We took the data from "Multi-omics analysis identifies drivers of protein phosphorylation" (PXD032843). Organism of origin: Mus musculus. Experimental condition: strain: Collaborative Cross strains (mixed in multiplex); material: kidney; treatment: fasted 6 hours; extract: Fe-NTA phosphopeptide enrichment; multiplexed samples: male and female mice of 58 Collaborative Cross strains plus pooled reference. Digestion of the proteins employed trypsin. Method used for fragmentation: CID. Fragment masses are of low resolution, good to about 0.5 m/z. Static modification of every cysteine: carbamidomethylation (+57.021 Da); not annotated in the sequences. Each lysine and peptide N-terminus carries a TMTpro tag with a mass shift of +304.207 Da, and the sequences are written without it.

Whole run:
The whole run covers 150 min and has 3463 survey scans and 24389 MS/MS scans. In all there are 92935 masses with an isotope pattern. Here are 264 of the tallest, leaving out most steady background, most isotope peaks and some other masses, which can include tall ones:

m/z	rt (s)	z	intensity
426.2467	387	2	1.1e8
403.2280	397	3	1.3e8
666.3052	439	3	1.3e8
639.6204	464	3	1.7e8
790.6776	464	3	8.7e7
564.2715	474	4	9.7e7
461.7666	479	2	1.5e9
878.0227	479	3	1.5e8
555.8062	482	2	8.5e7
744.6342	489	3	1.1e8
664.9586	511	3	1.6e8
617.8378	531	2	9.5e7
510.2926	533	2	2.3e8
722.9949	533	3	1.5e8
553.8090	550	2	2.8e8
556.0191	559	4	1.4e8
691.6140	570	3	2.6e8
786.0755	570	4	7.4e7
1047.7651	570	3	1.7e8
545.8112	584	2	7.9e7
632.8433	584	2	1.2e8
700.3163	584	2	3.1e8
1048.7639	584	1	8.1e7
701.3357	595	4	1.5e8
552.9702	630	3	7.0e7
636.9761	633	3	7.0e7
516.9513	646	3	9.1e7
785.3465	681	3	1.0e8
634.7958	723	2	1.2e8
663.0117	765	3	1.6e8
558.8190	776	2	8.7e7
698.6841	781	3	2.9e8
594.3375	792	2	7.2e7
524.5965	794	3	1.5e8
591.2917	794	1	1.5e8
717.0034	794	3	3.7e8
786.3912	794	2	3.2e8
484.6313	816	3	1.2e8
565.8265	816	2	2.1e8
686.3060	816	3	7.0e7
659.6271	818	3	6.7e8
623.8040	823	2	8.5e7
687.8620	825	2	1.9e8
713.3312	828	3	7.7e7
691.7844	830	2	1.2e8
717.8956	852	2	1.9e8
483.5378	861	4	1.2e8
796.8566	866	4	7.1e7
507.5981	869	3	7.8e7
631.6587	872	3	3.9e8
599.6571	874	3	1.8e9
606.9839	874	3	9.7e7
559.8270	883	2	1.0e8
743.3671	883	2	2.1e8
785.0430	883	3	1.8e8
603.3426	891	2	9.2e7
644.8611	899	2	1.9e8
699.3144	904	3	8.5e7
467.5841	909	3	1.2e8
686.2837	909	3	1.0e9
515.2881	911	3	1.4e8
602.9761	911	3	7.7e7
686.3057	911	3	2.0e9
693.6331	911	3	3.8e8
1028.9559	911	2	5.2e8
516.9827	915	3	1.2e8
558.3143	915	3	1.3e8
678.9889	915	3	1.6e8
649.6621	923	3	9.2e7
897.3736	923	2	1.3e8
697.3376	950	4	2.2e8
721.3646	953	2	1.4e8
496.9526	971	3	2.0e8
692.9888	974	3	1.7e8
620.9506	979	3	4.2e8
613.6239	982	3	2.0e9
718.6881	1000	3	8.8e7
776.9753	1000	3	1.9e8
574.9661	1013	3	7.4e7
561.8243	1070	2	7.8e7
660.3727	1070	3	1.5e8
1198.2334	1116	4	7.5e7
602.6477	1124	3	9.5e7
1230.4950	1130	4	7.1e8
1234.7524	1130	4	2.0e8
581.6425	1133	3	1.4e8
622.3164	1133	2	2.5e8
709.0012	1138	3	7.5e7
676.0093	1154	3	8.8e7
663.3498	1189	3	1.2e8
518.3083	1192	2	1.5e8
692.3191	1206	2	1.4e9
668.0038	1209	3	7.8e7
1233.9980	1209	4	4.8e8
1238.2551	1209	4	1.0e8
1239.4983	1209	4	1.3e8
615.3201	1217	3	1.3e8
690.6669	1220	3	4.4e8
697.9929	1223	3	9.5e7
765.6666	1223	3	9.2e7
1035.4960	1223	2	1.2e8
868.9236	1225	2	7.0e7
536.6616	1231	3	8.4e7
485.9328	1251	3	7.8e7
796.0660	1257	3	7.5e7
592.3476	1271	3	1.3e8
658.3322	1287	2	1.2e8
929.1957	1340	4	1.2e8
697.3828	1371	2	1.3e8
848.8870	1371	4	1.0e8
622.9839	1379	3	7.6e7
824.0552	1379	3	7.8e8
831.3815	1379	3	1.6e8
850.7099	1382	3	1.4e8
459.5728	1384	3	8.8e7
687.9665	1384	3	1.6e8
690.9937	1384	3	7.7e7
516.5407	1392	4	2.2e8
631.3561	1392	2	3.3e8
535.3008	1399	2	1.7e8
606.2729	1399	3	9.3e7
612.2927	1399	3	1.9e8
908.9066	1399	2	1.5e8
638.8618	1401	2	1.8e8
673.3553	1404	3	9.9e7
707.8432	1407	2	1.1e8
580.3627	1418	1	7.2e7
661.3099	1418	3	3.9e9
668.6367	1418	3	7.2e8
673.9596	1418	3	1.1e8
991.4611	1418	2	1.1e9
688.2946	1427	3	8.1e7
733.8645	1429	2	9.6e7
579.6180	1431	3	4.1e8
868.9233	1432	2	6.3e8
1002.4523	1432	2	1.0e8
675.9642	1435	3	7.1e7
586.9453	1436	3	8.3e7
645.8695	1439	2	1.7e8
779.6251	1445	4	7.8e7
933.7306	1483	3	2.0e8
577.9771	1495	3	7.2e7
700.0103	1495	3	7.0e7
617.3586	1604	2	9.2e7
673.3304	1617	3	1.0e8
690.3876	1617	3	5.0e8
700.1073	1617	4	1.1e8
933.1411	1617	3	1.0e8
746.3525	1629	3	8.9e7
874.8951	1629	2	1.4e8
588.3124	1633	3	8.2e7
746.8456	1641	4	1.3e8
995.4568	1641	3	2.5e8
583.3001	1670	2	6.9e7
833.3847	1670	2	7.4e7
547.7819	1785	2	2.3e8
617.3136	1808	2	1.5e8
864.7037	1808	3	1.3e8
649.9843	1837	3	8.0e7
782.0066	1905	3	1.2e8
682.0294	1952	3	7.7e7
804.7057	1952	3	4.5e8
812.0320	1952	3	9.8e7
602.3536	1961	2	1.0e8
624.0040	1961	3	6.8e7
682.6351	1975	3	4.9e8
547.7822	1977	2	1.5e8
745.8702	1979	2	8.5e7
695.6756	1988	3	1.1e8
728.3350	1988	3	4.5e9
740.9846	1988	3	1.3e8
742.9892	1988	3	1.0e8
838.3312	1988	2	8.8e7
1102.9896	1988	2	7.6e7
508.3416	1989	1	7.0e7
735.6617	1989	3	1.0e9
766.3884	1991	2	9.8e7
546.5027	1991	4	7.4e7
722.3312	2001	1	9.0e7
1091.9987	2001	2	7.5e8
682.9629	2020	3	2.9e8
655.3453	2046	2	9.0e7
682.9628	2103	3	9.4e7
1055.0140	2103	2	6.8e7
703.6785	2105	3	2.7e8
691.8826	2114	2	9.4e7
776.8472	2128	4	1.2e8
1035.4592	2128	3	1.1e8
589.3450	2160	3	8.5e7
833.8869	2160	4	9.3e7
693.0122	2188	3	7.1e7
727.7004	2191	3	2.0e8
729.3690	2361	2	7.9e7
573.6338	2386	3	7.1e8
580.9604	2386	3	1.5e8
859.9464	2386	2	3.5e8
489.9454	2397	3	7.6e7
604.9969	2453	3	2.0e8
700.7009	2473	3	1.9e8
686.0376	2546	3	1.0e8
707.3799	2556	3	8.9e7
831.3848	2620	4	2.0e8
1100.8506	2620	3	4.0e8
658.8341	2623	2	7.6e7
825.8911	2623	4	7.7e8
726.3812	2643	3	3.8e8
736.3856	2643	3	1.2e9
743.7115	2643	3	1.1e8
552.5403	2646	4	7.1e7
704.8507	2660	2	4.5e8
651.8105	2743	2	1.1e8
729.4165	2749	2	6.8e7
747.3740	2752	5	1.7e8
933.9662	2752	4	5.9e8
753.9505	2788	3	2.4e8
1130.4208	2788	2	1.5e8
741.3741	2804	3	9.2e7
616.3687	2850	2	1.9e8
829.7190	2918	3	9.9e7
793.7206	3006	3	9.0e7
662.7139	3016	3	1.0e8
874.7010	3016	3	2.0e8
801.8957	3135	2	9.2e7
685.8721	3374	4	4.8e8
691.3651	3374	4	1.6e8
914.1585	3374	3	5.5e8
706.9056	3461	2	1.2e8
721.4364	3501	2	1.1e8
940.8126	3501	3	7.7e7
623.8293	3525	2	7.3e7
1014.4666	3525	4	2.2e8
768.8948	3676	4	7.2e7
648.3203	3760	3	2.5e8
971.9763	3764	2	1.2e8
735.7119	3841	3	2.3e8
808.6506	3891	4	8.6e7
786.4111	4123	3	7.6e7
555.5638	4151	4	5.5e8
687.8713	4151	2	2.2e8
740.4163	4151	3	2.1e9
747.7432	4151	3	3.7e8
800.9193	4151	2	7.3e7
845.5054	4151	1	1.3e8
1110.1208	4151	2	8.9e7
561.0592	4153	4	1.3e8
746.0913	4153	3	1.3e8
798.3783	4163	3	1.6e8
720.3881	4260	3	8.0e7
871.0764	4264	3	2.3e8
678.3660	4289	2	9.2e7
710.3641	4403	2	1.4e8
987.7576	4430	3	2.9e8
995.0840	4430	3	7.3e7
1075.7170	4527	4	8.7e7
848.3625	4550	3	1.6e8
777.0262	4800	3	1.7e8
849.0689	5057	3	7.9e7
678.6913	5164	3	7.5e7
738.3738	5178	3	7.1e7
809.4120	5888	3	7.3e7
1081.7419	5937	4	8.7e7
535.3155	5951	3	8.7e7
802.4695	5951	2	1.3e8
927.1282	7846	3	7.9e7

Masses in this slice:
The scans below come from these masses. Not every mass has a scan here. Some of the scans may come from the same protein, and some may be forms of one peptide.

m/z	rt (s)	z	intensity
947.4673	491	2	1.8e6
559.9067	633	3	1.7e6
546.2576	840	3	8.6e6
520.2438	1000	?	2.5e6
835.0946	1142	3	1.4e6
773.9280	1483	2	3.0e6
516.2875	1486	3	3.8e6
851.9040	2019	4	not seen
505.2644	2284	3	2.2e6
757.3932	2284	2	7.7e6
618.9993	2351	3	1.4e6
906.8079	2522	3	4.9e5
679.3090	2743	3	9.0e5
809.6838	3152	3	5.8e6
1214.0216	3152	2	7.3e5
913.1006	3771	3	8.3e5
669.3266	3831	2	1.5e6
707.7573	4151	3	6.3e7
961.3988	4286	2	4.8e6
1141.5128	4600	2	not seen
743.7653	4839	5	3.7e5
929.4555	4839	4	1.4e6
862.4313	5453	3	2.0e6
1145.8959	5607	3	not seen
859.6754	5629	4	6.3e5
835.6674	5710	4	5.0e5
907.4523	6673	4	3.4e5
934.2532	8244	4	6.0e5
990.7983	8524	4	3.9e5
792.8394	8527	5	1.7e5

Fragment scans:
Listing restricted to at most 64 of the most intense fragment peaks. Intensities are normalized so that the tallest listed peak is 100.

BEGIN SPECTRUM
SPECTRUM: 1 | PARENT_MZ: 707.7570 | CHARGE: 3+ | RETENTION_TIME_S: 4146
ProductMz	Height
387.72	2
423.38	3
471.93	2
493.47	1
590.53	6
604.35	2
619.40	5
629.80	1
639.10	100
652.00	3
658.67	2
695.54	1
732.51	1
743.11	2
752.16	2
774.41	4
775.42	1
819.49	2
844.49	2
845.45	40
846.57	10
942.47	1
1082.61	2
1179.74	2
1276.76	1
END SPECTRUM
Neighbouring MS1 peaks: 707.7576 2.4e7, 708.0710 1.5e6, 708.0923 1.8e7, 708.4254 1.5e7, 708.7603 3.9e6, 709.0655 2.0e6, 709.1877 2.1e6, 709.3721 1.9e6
Marked peaks: 604.35 y(6)^2, 752.16 y(9)^2 +HAS, 619.40 b(3) +DAQ, 1082.61 b(8), 639.10 y(7)-18^2
First choice: DAQHASAPGVKK
Confidence in the match: 0.35
From: RNA-binding protein 28 (Rbm28, Q8CGC6), if the peptide is right

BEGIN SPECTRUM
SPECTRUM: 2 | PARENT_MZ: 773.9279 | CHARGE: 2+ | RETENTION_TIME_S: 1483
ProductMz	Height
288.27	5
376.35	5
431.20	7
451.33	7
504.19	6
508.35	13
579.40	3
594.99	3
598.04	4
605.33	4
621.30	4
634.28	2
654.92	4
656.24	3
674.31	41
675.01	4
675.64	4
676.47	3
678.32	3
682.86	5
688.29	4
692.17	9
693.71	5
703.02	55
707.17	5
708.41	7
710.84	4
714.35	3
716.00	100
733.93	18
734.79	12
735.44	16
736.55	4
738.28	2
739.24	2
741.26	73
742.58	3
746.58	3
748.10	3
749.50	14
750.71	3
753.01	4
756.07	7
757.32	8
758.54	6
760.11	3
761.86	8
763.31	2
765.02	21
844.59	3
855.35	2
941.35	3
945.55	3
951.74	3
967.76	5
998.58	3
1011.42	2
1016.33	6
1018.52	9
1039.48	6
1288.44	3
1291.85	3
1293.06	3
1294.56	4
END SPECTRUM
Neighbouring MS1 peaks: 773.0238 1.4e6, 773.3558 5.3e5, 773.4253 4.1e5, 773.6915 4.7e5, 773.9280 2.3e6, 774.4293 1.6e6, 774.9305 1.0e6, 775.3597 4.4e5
Marked peaks: 451.33 y(1) +K, 508.35 y(2) +G, 621.30 y(3) +L, 376.35 b(1) +A, 605.33 b(3) +QT, 1039.48 b(7), 844.59 y(6)-98, 945.55 y(7)-98, 674.31 b(4)-98, 998.58 b(8)-98, 765.02 prec-18^2
First choice: AQTS[Phospho]PGLGK
Confidence in the match: 0.98
From: Thioredoxin reductase 3 (Txnrd3, Q99MD6)

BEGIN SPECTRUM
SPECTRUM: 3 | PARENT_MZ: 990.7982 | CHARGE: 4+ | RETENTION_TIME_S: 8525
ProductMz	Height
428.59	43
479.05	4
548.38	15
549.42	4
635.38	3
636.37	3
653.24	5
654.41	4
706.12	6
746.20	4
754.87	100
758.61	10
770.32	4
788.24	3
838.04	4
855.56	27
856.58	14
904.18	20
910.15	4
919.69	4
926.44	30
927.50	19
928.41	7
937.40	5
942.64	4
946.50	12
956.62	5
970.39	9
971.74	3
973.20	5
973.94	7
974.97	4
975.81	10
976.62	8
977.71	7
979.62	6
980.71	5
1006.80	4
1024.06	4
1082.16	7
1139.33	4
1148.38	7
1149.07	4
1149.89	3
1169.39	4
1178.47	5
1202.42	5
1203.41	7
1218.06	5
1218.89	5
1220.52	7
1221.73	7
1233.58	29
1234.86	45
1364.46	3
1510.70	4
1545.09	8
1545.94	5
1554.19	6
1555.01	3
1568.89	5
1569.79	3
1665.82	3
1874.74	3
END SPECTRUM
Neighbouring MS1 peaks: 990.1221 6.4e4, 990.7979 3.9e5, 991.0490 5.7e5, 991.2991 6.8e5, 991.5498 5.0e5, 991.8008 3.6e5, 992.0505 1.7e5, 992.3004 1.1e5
Marked peaks: 548.38 y(2) +PK, 758.61 y(4) +PL, 855.56 y(5) +P, 428.59 y(5)^2, 956.62 y(6) +T, 479.05 y(6)^2, 706.12 y(10)^2, 754.87 y(11)^2 +P, 946.50 y(15)^2, 926.44 b(5), 1233.58 b(8) +PPL, 1665.82 b(12), 970.39 b(15)-18^2 or b(15)-17^2, 549.42 y(2) iso1, 856.58 y(5) iso1, 927.50 b(5) iso1
First choice: AFQFQPPLPPGT[Phospho]PPPLPQGTPPPLFTPPLPK
Confidence in the match: 0.50
Runners-up: AFQFQPPLPPGTPPPLPQGT[Phospho]PPPLFTPPLPK - 0.40
Localization is not certain.
From: Zinc finger CCHC domain-containing protein 8 (Zcchc8, Q9CYA6)

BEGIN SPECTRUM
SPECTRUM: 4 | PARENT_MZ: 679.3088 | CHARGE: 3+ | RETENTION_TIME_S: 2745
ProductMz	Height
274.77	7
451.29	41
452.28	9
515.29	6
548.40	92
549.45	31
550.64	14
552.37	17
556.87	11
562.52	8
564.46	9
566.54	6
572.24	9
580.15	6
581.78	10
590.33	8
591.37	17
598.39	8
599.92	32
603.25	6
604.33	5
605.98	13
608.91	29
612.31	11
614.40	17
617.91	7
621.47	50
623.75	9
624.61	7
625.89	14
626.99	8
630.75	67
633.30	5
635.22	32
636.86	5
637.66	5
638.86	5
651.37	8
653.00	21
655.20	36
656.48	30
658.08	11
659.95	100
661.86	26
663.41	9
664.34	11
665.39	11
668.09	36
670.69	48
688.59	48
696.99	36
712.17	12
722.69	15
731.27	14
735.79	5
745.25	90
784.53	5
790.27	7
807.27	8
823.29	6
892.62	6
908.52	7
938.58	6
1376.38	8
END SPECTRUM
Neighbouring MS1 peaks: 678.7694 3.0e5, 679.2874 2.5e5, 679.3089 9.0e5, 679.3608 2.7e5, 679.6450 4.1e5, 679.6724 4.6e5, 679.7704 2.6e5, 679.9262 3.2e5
Marked peaks: 451.29 y(1) +K, 548.40 y(2) +P, 274.77 y(2)^2, 658.08 b(3) +S[Phospho]EG, 623.75 b(7)^2, 688.59 b(8)^2 +E, 745.25 b(9)^2 +I, 807.27 b(4)-18, 735.79 b(9)-18^2, 784.53 b(10)-18^2, 452.28 y(1) iso1, 549.45 y(2) iso1
First choice: S[Phospho]EGS[Phospho]EYEEIPK
Confidence in the match: 0.40
Runners-up: S[Phospho]EGSEY[Phospho]EEIPK - 0.30; SEGS[Phospho]EY[Phospho]EEIPK - 0.15; SEGS[Phospho]EY[Phospho]EELPK - 0.10
From: Protein PRRC2A (Prrc2a, Q7TSC1)

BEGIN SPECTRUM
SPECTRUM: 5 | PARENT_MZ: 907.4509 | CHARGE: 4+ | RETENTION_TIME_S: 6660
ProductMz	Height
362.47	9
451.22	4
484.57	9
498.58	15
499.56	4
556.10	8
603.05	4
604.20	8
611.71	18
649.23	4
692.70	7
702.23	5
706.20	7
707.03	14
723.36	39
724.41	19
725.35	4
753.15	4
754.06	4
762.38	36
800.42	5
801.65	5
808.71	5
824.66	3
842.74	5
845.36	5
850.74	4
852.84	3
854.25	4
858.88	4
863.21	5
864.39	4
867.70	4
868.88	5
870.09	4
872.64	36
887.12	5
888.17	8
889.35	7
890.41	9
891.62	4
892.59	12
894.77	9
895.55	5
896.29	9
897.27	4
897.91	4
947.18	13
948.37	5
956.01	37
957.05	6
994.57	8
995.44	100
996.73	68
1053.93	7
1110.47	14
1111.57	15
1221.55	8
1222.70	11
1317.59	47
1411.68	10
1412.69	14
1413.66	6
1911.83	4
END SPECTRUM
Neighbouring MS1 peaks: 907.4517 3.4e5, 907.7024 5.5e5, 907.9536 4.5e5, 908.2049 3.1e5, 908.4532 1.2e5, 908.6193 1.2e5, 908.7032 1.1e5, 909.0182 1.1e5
Marked peaks: 723.36 y(7), 362.47 y(7)^2, 1221.55 y(12), 611.71 y(12)^2, 762.38 y(15)^2 +PGF, 702.23 b(3) +SET[Phospho], 896.29 b(5) +PP, 604.20 b(3)-98, 994.57 b(7)-98, 498.58 y(10)^2 or b(6)^2, 995.44 y(10) or b(6), 724.41 y(7) iso1, 897.27 b(5) iso1
First choice: SET[Phospho]PPVPPPPPYLANYPGFPENGTPGPPISR
Confidence in the match: 0.65
Runners-up: S[Phospho]ETPPVPPPPPYLANYPGFPENGTPGPPISR - 0.25
Localization is not certain.
From: Protein PRRC2A (Prrc2a, Q7TSC1)

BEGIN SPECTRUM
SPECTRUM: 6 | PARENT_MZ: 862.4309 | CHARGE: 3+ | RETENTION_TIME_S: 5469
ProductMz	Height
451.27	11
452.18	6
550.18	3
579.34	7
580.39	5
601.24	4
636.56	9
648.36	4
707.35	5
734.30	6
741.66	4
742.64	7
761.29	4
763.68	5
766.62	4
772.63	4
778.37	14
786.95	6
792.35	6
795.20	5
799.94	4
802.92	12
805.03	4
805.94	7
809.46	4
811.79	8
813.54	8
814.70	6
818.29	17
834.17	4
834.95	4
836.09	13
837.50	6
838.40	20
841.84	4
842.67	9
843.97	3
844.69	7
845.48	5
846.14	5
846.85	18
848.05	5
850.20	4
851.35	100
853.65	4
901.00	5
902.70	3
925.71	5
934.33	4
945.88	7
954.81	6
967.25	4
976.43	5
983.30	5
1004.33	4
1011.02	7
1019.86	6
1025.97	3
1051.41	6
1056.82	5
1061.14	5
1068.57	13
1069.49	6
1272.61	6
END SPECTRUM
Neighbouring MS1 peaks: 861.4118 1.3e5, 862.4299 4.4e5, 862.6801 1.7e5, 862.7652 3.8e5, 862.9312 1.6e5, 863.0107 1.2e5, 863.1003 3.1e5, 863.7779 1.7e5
Marked peaks: 451.27 y(1) +K, 579.34 y(2) +Q, 707.35 y(3) +Q, 1051.41 y(6) +SQE, 1272.61 b(9), 811.79 b(12)^2 +DFS, 636.56 b(3) or b(9)^2, 818.29 b(5)-98 or y(4)-18
First choice: IMSS[Phospho]IGEGIDFSQEQQK
Confidence in the match: 0.55
Runners-up: IMS[Phospho]SIGEGIDFSQEQQK - 0.40
Localization is not certain.
From: Ankyrin repeat and SAM domain-containing protein 1A (Anks1a, P59672)

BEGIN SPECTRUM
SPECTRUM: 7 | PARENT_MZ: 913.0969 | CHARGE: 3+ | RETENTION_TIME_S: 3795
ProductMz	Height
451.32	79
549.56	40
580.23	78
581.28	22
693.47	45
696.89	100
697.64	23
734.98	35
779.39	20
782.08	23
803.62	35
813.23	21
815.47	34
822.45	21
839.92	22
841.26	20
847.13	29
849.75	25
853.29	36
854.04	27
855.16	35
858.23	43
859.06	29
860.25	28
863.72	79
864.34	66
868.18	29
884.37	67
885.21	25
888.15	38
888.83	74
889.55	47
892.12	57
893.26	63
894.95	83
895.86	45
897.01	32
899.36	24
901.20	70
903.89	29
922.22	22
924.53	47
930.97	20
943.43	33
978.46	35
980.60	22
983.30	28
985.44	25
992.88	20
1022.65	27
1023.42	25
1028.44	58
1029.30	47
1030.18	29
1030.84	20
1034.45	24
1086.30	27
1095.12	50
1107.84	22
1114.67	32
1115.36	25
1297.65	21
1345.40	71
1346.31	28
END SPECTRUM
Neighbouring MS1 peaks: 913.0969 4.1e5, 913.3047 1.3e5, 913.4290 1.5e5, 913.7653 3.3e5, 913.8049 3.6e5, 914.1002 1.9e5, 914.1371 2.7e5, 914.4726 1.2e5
Marked peaks: 451.32 y(1) +K, 580.23 y(2) +E, 693.47 y(3) +L, 853.29 y(4) +C, 924.53 y(5) +A, 696.89 y(9)^2, 1345.40 b(10), 1095.12 b(18)-98^2, 581.28 y(2) iso1, 1346.31 b(10) iso1
First choice: GESSASS[Phospho]PEEPEEIACLEK
Confidence in the match: 0.35
Runners-up: GES[Phospho]SASSPEEPEEIACLEK - 0.20; GESS[Phospho]ASSPEEPEEIACLEK - 0.20; GESSAS[Phospho]SPEEPEEIACLEK - 0.15
Localization is not certain.
From: A-kinase anchor protein 12 (Akap12, Q9WTQ5)

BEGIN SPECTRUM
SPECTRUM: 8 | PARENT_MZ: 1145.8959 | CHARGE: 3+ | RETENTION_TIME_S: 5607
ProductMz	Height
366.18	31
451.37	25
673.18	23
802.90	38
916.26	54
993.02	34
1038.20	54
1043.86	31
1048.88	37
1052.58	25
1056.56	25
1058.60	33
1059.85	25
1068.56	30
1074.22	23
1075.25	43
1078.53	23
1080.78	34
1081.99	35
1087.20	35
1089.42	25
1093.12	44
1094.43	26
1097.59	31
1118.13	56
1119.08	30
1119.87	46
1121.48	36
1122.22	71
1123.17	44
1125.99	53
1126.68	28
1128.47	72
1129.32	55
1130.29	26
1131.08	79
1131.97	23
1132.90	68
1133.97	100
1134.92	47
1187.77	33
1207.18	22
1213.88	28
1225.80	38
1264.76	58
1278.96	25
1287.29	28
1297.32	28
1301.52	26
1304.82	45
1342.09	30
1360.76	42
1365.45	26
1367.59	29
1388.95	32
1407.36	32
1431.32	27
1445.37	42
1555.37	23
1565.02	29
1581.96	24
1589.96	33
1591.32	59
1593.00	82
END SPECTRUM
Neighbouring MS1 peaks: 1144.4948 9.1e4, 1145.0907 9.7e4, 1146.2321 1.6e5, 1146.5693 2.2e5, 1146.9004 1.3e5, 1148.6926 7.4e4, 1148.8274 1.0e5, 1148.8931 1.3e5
Marked peaks: 451.37 y(1) +K, 1080.78 y(15)^2, 1301.52 y(19)^2, 1365.45 y(21)^2 +GA, 1038.20 b(17)^2, 916.26 y(12)^2 or b(15)^2
First choice: AEDSGAEQLASEIEPSREESWVS[Phospho]IK
Confidence in the match: 0.45
Runners-up: AEDSGAEQLASEIEPSREES[Phospho]WVSIK - 0.20; AEDSGAEQLASEIEPS[Phospho]REESWVSIK - 0.10; AEDS[Phospho]GAEQLASEIEPSREESWVSIK - 0.05
Localization is not certain.
From: A-kinase anchor protein 12 (Akap12, Q9WTQ5), if the peptide is right

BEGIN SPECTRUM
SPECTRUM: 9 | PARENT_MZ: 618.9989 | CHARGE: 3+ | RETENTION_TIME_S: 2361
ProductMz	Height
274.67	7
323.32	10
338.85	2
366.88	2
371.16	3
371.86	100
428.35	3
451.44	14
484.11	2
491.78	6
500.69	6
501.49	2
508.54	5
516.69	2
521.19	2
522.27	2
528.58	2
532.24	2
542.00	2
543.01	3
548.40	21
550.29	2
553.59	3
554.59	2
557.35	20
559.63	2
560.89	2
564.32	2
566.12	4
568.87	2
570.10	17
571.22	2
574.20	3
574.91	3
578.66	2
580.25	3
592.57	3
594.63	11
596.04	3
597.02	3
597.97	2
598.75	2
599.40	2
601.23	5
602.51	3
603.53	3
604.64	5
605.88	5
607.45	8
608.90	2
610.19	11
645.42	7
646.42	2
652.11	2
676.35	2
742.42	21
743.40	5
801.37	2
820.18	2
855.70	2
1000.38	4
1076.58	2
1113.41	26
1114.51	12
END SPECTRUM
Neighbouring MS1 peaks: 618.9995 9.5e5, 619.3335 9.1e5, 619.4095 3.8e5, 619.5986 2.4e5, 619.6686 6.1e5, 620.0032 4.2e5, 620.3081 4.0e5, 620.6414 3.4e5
Marked peaks: 451.44 y(1) +K, 548.40 y(2) +P, 274.67 y(2)^2, 645.42 y(3) +P, 323.32 y(3)^2, 742.42 y(4) +P, 371.86 y(4)^2, 550.29 b(3) +GTS, 1000.38 b(7), 500.69 b(7)^2, 1113.41 b(8) +L, 557.35 b(8)^2, 491.78 b(7)-18^2, 646.42 y(3) iso1, 743.40 y(4) iso1, 1114.51 b(8) iso1
First choice: GTSPGS[Phospho]ELPPPK
Confidence in the match: 0.70
Runners-up: GTS[Phospho]PGSELPPPK - 0.25
Localization is not certain.
From: Protein PRRC2A (Prrc2a, Q7TSC1)

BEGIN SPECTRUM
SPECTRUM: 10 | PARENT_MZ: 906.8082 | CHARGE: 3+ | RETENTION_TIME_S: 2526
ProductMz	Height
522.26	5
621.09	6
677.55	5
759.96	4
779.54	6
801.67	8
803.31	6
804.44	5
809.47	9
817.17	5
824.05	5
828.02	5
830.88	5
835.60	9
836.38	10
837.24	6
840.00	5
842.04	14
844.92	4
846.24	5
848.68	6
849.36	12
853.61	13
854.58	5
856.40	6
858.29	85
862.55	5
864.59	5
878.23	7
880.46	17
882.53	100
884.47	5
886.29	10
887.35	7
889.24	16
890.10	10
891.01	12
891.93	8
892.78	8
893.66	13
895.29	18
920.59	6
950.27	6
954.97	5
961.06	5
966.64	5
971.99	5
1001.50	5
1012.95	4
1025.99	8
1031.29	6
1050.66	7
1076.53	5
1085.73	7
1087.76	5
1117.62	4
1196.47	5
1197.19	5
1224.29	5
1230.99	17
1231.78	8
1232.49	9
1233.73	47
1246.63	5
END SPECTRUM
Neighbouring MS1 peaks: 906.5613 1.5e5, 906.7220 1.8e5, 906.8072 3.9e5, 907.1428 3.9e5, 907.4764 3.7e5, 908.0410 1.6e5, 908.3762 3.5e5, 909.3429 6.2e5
Marked peaks: 522.26 y(2) +AK, 1117.62 y(7), 801.67 b(13)^2, 920.59 b(15)^2 +S[Phospho]A, 759.96 y(12)-98^2, 836.38 b(14)-98^2
First choice: SQGAIQGRPPYAAS[Phospho]AEEVAK
Confidence in the match: 0.85
From: Constitutive coactivator of PPAR-gamma-like protein 1 (FAM120A, Q6A0A9)

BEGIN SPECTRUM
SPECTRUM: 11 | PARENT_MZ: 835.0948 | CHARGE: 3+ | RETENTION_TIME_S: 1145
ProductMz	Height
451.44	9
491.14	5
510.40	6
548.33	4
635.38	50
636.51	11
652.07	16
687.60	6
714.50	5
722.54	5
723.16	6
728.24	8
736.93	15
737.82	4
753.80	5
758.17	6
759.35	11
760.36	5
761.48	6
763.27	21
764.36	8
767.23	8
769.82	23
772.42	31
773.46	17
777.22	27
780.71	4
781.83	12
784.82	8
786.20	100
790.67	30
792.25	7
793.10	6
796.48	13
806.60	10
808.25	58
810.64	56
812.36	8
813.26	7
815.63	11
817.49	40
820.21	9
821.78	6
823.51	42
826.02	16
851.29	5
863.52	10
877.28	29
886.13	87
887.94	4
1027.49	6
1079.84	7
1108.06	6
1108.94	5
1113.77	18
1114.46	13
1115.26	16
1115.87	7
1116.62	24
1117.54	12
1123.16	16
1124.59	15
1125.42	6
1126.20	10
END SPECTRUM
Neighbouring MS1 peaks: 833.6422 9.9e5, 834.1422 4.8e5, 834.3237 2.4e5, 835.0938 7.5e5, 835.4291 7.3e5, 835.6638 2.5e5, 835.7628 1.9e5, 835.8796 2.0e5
Marked peaks: 451.44 y(1) +K, 635.38 y(3) +PS, 491.14 b(2) +GE, 863.52 b(6), 510.40 b(7)^2 +R, 1116.62 b(8) +P, 652.07 b(10)^2 +GE, 687.60 b(11)^2 +A, 723.16 b(12)^2 +A, 772.42 b(13)^2 +V, 808.25 b(14)^2 +A, 636.51 y(3) iso1, 1117.54 b(8) iso1
First choice: GEATAERPGEAAVASS[Phospho]PSK
Confidence in the match: 0.80
Runners-up: GEATAERPGEAAVAS[Phospho]SPSK - 0.15
Localization is not certain.
From: Myristoylated alanine-rich C-kinase substrate (Marcks, P26645)

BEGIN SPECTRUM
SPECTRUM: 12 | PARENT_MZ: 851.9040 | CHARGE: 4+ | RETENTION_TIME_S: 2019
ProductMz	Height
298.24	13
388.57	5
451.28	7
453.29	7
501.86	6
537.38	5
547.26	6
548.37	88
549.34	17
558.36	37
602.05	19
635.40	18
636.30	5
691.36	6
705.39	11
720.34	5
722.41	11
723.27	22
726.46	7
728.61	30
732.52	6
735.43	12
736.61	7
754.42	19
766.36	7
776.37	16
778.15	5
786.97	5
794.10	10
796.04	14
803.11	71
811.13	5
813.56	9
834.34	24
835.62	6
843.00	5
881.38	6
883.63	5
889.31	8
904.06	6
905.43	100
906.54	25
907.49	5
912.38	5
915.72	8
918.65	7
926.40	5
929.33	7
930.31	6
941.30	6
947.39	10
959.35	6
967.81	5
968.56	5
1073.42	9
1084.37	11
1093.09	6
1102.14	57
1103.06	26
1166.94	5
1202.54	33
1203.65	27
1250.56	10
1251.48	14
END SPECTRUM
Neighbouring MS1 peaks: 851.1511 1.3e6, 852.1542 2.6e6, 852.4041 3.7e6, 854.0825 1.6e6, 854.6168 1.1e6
Marked peaks: 451.28 y(1) +K, 548.37 y(2) +P, 635.40 y(3) +S, 722.41 y(4) +S, 926.40 y(17)^2, 1102.14 y(20)^2 +PSS[Phospho], 1250.56 y(23)^2 +PAE, 705.39 b(4), 776.37 b(5) +A, 905.43 b(6) +E, 1073.42 b(8) +PA, 1202.54 b(9) +E, 558.36 b(3)-18, 912.38 b(16)-98^2, 549.34 y(2) iso1, 636.30 y(3) iso1, 906.54 b(6) iso1, 1203.65 b(9) iso1
First choice: EAAEAEPAEPSS[Phospho]PAAEAEGASASSTSSPK
Confidence in the match: 0.60
Runners-up: EAAEAEPAEPS[Phospho]SPAAEAEGASASSTSSPK - 0.10; EAAEAEPAEPSSPAAEAEGASASST[Phospho]SSPK - 0.05
Localization is not certain.
From: Myristoylated alanine-rich C-kinase substrate (Marcks, P26645), if the peptide is right

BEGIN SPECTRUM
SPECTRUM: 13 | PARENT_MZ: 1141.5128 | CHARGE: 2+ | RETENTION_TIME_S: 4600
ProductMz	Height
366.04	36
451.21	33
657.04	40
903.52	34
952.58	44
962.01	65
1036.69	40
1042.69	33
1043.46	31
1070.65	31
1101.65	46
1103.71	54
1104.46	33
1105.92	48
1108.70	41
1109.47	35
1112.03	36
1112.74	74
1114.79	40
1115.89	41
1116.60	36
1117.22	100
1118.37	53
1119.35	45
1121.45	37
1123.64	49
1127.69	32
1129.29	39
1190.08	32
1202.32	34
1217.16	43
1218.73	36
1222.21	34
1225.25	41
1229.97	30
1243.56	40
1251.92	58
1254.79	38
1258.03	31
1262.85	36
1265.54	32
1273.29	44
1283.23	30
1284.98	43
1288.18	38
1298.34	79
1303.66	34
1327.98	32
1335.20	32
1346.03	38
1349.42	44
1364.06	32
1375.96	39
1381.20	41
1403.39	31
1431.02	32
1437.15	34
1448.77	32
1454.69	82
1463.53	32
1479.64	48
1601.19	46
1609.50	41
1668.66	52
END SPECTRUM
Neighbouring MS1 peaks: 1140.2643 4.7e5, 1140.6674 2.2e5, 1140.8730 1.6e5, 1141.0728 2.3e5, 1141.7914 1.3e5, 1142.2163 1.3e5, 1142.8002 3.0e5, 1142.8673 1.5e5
Marked peaks: no assignments
First choice: none found

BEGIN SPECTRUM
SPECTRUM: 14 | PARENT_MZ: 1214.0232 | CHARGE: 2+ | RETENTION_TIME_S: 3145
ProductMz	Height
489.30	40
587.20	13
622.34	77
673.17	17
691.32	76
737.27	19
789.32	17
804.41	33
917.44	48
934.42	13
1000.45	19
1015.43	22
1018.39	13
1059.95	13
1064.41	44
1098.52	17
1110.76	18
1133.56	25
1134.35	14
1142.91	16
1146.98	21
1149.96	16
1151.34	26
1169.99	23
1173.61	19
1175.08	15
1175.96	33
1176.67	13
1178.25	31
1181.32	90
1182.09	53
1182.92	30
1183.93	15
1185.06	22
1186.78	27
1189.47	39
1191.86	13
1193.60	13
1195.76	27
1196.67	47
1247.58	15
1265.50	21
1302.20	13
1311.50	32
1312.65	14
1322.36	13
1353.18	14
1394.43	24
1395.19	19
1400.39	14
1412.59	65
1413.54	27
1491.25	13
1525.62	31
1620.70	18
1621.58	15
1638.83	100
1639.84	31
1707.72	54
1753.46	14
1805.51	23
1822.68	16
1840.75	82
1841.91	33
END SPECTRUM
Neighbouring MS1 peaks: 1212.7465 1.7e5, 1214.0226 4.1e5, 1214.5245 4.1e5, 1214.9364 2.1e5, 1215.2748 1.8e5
Marked peaks: 622.34 y(6), 737.27 y(7) +D, 1064.41 y(10) +PTE, 1151.34 y(11) +S, 1311.50 y(12) +C, 1412.59 y(13) +T, 1525.62 y(14) +L, 1638.83 y(15) +L, 1840.75 y(17) +SD, 587.20 b(2) +S[Phospho]D, 789.32 b(4) +SD, 1015.43 b(6) +LL, 1620.70 y(15)-18, 1822.68 y(17)-18, 489.30 b(2)-98, 691.32 b(4)-98, 804.41 b(5)-98, 917.44 b(6)-98, 1018.39 b(7)-98, 1098.52 b(7)-18, 1265.50 b(9)-98, 1707.72 b(13)-98, 1312.65 y(12) iso1, 1413.54 y(13) iso1, 1621.58 y(15)-18 iso1, 1639.84 y(15) iso1, 1841.91 y(17) iso1
First choice: S[Phospho]DSDLLTCSPTEDATMGSR
Confidence in the match: 0.95
From: Ankyrin repeat and SAM domain-containing protein 1A (Anks1a, P59672)

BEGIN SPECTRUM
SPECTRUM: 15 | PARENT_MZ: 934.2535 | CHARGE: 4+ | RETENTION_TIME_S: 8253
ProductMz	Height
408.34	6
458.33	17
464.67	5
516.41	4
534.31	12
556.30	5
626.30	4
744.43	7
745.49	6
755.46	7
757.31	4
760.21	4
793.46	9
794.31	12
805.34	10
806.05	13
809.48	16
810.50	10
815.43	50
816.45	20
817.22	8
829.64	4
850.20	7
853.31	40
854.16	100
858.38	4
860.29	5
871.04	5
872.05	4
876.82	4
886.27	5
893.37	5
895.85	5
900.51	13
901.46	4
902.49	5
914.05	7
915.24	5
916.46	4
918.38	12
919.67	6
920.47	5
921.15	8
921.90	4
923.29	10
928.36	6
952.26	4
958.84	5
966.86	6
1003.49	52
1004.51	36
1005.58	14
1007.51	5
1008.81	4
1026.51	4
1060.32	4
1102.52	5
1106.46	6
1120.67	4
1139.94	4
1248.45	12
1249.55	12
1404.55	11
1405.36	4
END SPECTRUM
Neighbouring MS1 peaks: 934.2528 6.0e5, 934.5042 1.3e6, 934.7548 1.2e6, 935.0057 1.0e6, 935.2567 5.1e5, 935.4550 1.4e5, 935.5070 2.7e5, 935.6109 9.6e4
Marked peaks: 626.30 y(5), 755.46 y(6) +E, 854.16 y(15)^2, 902.49 y(16)^2 +P, 534.31 b(2) +TQ, 744.43 b(4) +PL, 815.43 b(5) +A, 900.51 a(6), 805.34 y(14)^2 or y(15)-98^2, 853.31 y(7)-17 or y(16)-98^2, 1249.55 y(23)-17^2 or y(23)-18^2, 816.45 b(5) iso1
First choice: TQPLALPPPPPPPLPLPPPPS[Phospho]PPLADEQPEPR
Confidence in the match: 0.90
From: Choline kinase alpha (Chka, O54804)

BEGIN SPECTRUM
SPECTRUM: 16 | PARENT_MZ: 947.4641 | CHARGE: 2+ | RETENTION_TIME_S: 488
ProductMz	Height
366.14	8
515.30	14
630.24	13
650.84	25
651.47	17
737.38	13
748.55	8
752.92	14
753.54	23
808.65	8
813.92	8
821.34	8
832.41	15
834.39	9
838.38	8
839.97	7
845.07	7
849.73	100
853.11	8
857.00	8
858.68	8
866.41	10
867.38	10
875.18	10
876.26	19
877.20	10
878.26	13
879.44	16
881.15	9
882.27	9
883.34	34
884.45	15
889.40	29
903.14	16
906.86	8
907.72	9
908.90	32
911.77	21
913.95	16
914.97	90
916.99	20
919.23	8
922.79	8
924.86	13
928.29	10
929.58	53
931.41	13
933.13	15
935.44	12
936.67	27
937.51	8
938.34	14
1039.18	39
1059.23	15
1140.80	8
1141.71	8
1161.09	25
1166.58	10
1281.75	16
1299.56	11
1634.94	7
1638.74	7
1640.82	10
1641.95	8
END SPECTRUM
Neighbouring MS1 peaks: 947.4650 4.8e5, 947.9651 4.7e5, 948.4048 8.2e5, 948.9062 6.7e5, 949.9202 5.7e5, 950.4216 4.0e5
Marked peaks: 515.30 y(5), 630.24 y(6) +D, 832.41 y(8) +SD, 919.23 y(9) +S, 737.38 b(1) +K, 808.65 b(2) +A, 1059.23 y(11)-98, 1166.58 b(6)-98, 1281.75 b(7)-98, 938.34 prec-18^2
First choice: KAS[Phospho]SSDDEGGPR
Confidence in the match: 0.65
Runners-up: KASS[Phospho]SDDEGGPR - 0.20
Localization is not certain.
From: A-kinase anchor protein 12 (Akap12, Q9WTQ5)

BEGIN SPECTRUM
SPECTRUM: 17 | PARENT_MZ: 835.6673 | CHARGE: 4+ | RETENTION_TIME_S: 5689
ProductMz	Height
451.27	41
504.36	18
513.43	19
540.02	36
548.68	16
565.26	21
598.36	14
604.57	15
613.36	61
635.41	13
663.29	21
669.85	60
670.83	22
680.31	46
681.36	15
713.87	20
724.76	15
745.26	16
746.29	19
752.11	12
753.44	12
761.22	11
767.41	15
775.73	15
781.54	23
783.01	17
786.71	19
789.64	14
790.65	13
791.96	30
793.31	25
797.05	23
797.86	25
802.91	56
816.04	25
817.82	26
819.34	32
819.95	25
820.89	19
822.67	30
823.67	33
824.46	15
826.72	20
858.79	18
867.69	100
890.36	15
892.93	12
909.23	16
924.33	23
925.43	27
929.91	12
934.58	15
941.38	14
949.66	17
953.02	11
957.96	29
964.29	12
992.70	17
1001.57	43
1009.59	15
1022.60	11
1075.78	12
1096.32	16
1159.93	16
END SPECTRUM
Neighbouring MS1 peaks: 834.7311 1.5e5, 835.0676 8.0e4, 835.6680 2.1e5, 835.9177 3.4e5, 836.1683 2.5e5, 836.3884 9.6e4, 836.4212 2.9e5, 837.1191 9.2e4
Marked peaks: 451.27 y(1) +K, 565.26 y(2) +N, 680.31 y(3) +D, 819.34 y(13)^2, 867.69 y(14)^2 +P, 957.96 y(15)^2 +T[Phospho], 1001.57 y(16)^2 +S, 924.33 b(6), 613.36 b(9)^2 +TAE, 669.85 b(10)^2 +L, 663.29 y(3)-17, 793.31 y(4) or b(5)-18, 681.36 y(3) iso1
First choice: TGNAYLTAELST[Phospho]PDGSVADGEILDNK
Confidence in the match: 0.50
Runners-up: TGNAYLTAELSTPDGS[Phospho]VADGEILDNK - 0.20; TGNAYLTAELS[Phospho]TPDGSVADGEILDNK - 0.15
Localization is not certain.
From: Tripartite motif-containing protein 2 (Trim2, Q9ESN6)

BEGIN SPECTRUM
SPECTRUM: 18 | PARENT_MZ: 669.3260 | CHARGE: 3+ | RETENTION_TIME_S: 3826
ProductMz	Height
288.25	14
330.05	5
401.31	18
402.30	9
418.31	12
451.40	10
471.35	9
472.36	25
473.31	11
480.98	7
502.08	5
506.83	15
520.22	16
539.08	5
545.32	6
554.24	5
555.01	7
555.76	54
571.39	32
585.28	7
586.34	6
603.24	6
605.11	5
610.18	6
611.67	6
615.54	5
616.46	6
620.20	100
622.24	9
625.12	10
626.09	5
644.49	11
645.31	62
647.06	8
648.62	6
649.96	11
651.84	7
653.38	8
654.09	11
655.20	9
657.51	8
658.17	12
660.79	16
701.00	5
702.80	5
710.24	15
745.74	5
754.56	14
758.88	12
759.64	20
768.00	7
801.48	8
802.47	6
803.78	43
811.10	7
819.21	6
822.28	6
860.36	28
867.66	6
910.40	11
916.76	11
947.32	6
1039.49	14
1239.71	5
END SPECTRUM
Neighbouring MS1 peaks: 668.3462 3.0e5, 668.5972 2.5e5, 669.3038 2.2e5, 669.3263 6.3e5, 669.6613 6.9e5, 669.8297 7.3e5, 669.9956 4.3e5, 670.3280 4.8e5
Marked peaks: 288.25 y(2) +LR, 472.36 y(4) +AI, 585.28 y(5) +L, 801.48 y(7) +ES, 947.32 b(6), 603.24 b(8)^2 +EE, 768.00 b(11)^2 +ESL, 803.78 b(12)^2 +A, 860.36 b(13)^2 +I, 916.76 b(14)^2 +L, 554.24 b(8)-98^2, 758.88 b(11)-18^2, 754.56 b(12)-98^2, 811.10 b(13)-98^2, 867.66 b(14)-98^2, 545.32 a(2), 401.31 y(3) or y(7)^2
First choice: TS[Phospho]STGEEEESLAILR
Confidence in the match: 0.35
Runners-up: TSS[Phospho]TGEEEESLAILR - 0.30; TSST[Phospho]GEEEESLAILR - 0.15; T[Phospho]SSTGEEEESLAILR - 0.10
Localization is not certain.
From: Guanine nucleotide exchange factor DBS (Mcf2l, Q64096)

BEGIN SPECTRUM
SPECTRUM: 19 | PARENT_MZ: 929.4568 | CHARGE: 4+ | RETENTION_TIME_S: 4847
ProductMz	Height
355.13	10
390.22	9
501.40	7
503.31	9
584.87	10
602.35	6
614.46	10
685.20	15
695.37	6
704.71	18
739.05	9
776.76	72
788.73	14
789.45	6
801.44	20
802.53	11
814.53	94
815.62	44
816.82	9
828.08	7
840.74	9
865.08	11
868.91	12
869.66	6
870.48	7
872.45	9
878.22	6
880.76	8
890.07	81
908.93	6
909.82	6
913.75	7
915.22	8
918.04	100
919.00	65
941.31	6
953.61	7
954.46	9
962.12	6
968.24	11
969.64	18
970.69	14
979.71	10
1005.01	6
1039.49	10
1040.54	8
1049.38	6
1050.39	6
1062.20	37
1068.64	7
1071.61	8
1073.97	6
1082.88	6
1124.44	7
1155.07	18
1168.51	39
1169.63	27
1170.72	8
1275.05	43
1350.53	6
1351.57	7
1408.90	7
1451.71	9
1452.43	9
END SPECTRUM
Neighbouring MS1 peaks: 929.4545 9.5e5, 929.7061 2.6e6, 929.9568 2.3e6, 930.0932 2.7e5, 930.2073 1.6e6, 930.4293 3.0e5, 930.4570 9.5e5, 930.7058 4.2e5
Marked peaks: 390.22 y(3) +SQR, 503.31 y(4) +L, 602.35 y(5) +V, 801.44 y(8) +GAA, 872.45 y(9) +A, 776.76 y(15)^2, 918.04 y(18)^2 +GPE, 953.61 y(19)^2 +A, 501.40 b(2) +PV, 614.46 b(3) +L, 685.20 b(4) +A, 814.53 b(5) +E, 1039.49 b(7) +PQ, 1168.51 b(8) +E, 584.87 b(8)^2, 969.64 b(17)^2, 1350.53 y(13)-17, 868.91 y(18)-98^2, 908.93 y(18)-18^2, 1408.90 b(26)-98^2, 840.74 y(16)^2 or y(17)-98^2, 802.53 y(8) iso1, 815.62 b(5) iso1, 1169.63 b(8) iso1
First choice: PVLAEPQEPAASVDTAGPEPSCS[Phospho]PAAGAAVLSQR
Confidence in the match: 0.85
Runners-up: PVLAEPQEPAASVDTAGPEPS[Phospho]CSPAAGAAVLSQR - 0.10
Localization is not certain.
From: Zinc finger CCHC domain-containing protein 8 (Zcchc8, Q9CYA6)

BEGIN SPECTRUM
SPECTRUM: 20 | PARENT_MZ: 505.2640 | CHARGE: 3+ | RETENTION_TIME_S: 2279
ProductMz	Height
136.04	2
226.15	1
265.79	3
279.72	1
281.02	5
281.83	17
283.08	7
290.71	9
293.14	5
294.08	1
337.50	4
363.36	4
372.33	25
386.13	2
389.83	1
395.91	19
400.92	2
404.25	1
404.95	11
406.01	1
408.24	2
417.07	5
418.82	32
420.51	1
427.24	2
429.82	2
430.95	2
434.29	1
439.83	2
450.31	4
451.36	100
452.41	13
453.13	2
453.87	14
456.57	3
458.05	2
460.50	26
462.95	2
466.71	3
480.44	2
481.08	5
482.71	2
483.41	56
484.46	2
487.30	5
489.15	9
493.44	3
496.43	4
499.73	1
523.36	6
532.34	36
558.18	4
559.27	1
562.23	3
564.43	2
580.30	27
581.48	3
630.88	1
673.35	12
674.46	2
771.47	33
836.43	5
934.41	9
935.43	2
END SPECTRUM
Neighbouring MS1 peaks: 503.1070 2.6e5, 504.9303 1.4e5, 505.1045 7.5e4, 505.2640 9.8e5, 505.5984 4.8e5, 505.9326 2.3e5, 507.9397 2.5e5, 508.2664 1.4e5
Marked peaks: 451.36 y(1) +K, 580.30 y(2) +E, 290.71 y(2)^2, 372.33 y(3)^2 +Y, 771.47 b(4), 386.13 b(4)^2, 934.41 b(5) +Y, 532.34 b(6)^2 +E, 487.30 b(2)-98, 673.35 b(4)-98, 337.50 b(4)-98^2, 836.43 b(5)-98, 418.82 b(5)-98^2, 483.41 b(6)-98^2, 523.36 b(6)-18^2, 452.41 y(1) iso1, 581.48 y(2) iso1, 674.46 b(4)-98 iso1, 935.43 b(5) iso1
First choice: LS[Phospho]ADYEK
Confidence in the match: 0.98
From: A-kinase anchor protein 12 (Akap12, Q9WTQ5)

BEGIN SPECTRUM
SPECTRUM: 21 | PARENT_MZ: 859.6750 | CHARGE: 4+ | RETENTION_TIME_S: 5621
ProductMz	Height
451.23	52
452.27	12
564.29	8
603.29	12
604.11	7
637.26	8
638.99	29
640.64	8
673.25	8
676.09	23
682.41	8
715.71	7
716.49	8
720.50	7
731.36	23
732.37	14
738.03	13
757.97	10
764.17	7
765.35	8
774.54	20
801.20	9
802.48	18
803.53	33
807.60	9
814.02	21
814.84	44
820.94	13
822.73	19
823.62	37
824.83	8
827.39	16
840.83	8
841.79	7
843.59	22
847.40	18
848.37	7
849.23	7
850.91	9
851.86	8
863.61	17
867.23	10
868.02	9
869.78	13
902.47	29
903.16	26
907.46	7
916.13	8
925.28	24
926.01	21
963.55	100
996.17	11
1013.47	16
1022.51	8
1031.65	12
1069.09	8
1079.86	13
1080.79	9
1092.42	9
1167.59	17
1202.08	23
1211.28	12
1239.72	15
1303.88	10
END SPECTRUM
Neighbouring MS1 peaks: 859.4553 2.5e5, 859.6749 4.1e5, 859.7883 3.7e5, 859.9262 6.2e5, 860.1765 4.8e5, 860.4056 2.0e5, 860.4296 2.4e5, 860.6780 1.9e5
Marked peaks: 451.23 y(1) +K, 564.29 y(2) +I, 731.36 y(3) +S[Phospho], 916.13 y(12)^2, 764.17 b(5), 1092.42 b(8) +AEQ, 682.41 b(11)^2 +LAS, 803.53 b(13)^2 +EI, 1303.88 b(21)^2, 963.55 y(13)-18^2, 1031.65 y(15)-98^2, 738.03 b(12)-18^2, 452.27 y(1) iso1, 732.37 y(3) iso1
First choice: AEDSGAEQLASEIEPSREESWVS[Phospho]IK
Confidence in the match: 0.90
From: A-kinase anchor protein 12 (Akap12, Q9WTQ5)

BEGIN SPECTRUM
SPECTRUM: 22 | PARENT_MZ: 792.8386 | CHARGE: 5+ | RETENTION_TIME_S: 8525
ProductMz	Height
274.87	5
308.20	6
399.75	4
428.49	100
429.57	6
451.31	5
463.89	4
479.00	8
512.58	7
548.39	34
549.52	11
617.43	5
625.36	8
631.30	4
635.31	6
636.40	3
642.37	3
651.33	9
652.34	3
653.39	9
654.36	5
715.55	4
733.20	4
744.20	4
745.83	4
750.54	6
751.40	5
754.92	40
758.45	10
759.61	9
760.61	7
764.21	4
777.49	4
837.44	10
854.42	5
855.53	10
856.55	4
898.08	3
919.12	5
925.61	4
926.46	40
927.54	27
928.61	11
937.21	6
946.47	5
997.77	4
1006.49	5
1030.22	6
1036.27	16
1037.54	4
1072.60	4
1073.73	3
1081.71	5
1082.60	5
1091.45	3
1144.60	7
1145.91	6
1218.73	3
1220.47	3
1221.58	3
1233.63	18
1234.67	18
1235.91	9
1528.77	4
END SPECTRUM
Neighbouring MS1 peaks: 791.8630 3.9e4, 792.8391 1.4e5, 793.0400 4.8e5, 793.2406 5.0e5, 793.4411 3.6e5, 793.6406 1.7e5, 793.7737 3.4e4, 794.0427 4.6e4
Marked peaks: 451.31 y(1) +K, 548.39 y(2) +P, 758.45 y(4) +PL, 855.53 y(5) +P, 428.49 y(5)^2, 651.33 b(3) +AFQ, 926.46 b(5) +FQ, 1233.63 b(8) +PPL, 837.44 y(5)-18, 937.21 y(15)-98^2, 1006.49 b(6)-17, 549.52 y(2) iso1, 652.34 b(3) iso1, 856.55 y(5) iso1, 927.54 b(5) iso1
First choice: AFQFQPPLPPGTPPPLPQGTPPPLFT[Phospho]PPLPK
Confidence in the match: 0.45
Runners-up: AFQFQPPLPPGT[Phospho]PPPLPQGTPPPLFTPPLPK - 0.30; AFQFQPPLPPGTPPPLPQGT[Phospho]PPPLFTPPLPK - 0.15
Localization is not certain.
From: Zinc finger CCHC domain-containing protein 8 (Zcchc8, Q9CYA6)

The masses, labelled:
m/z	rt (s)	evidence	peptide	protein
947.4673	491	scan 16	KAS[Phospho]SSDDEGGPR (site uncertain)	Akap12
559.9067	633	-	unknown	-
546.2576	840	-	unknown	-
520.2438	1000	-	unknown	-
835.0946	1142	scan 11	GEATAERPGEAAVASS[Phospho]PSK (site uncertain)	Marcks
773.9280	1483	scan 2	AQTS[Phospho]PGLGK	Txnrd3
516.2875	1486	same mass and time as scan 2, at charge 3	AQTS[Phospho]PGLGK	Txnrd3
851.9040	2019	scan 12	EAAEAEPAEPSS[Phospho]PAAEAEGASASSTSSPK (uncertain)	Marcks, if the peptide is right
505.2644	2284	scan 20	LS[Phospho]ADYEK	Akap12
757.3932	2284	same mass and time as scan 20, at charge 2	LS[Phospho]ADYEK	Akap12
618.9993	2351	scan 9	GTSPGS[Phospho]ELPPPK (site uncertain)	Prrc2a
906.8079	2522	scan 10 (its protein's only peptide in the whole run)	SQGAIQGRPPYAAS[Phospho]AEEVAK	FAM120A (rests on one peptide)
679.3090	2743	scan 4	S[Phospho]EGS[Phospho]EYEEIPK (site uncertain)	Prrc2a
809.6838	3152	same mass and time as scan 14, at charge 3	S[Phospho]DSDLLTCSPTEDATMGSR	Anks1a
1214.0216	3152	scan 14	S[Phospho]DSDLLTCSPTEDATMGSR	Anks1a
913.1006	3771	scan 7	GESSASS[Phospho]PEEPEEIACLEK (site uncertain)	Akap12
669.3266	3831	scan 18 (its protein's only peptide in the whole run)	TS[Phospho]STGEEEESLAILR (site uncertain)	Mcf2l (rests on one peptide)
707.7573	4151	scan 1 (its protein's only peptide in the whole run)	DAQHASAPGVKK (only a guess)	Rbm28, if the peptide is right (rests on one peptide)
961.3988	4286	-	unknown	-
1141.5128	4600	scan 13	unknown	-
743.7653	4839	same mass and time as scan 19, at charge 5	PVLAEPQEPAASVDTAGPEPSCS[Phospho]PAAGAAVLSQR (site uncertain)	Zcchc8
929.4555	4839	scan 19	PVLAEPQEPAASVDTAGPEPSCS[Phospho]PAAGAAVLSQR (site uncertain)	Zcchc8
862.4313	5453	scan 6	IMSS[Phospho]IGEGIDFSQEQQK (site uncertain)	Anks1a
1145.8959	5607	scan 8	AEDSGAEQLASEIEPSREESWVS[Phospho]IK (only a guess)	Akap12, if the peptide is right
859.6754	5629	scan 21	AEDSGAEQLASEIEPSREESWVS[Phospho]IK	Akap12
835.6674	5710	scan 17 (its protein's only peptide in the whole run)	TGNAYLTAELST[Phospho]PDGSVADGEILDNK (site uncertain)	Trim2 (rests on one peptide)
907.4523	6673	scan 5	SET[Phospho]PPVPPPPPYLANYPGFPENGTPGPPISR (site uncertain)	Prrc2a
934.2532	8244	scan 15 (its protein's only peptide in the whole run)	TQPLALPPPPPPPLPLPPPPS[Phospho]PPLADEQPEPR	Chka (rests on one peptide)
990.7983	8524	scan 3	AFQFQPPLPPGT[Phospho]PPPLPQGTPPPLFTPPLPK (site uncertain)	Zcchc8
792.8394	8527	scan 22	AFQFQPPLPPGTPPPLPQGTPPPLFT[Phospho]PPLPK (site uncertain)	Zcchc8

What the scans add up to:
- Scans 3, 19 and 22: 2 peptides of Zinc finger CCHC domain-containing protein 8 (Zcchc8, Q9CYA6). These scans cover residues 463-493 and 579-612 of its 709 residues.
- Scans 4, 5 and 9: 3 peptides of Protein PRRC2A (Prrc2a, Q7TSC1). These scans cover residues 376-387, 823-853 and 1087-1097 of its 2158 residues.
- Scans 6 and 14: 2 peptides of Ankyrin repeat and SAM domain-containing protein 1A (Anks1a, P59672). These scans cover residues 642-660 and 690-706 of its 1150 residues.
- Scans 7, 16, 20 and 21: 4 peptides of A-kinase anchor protein 12 (Akap12, Q9WTQ5). These scans cover residues 349-355, 549-567, 680-691 and 764-788 of its 1684 residues. Scan 8 may belong here too.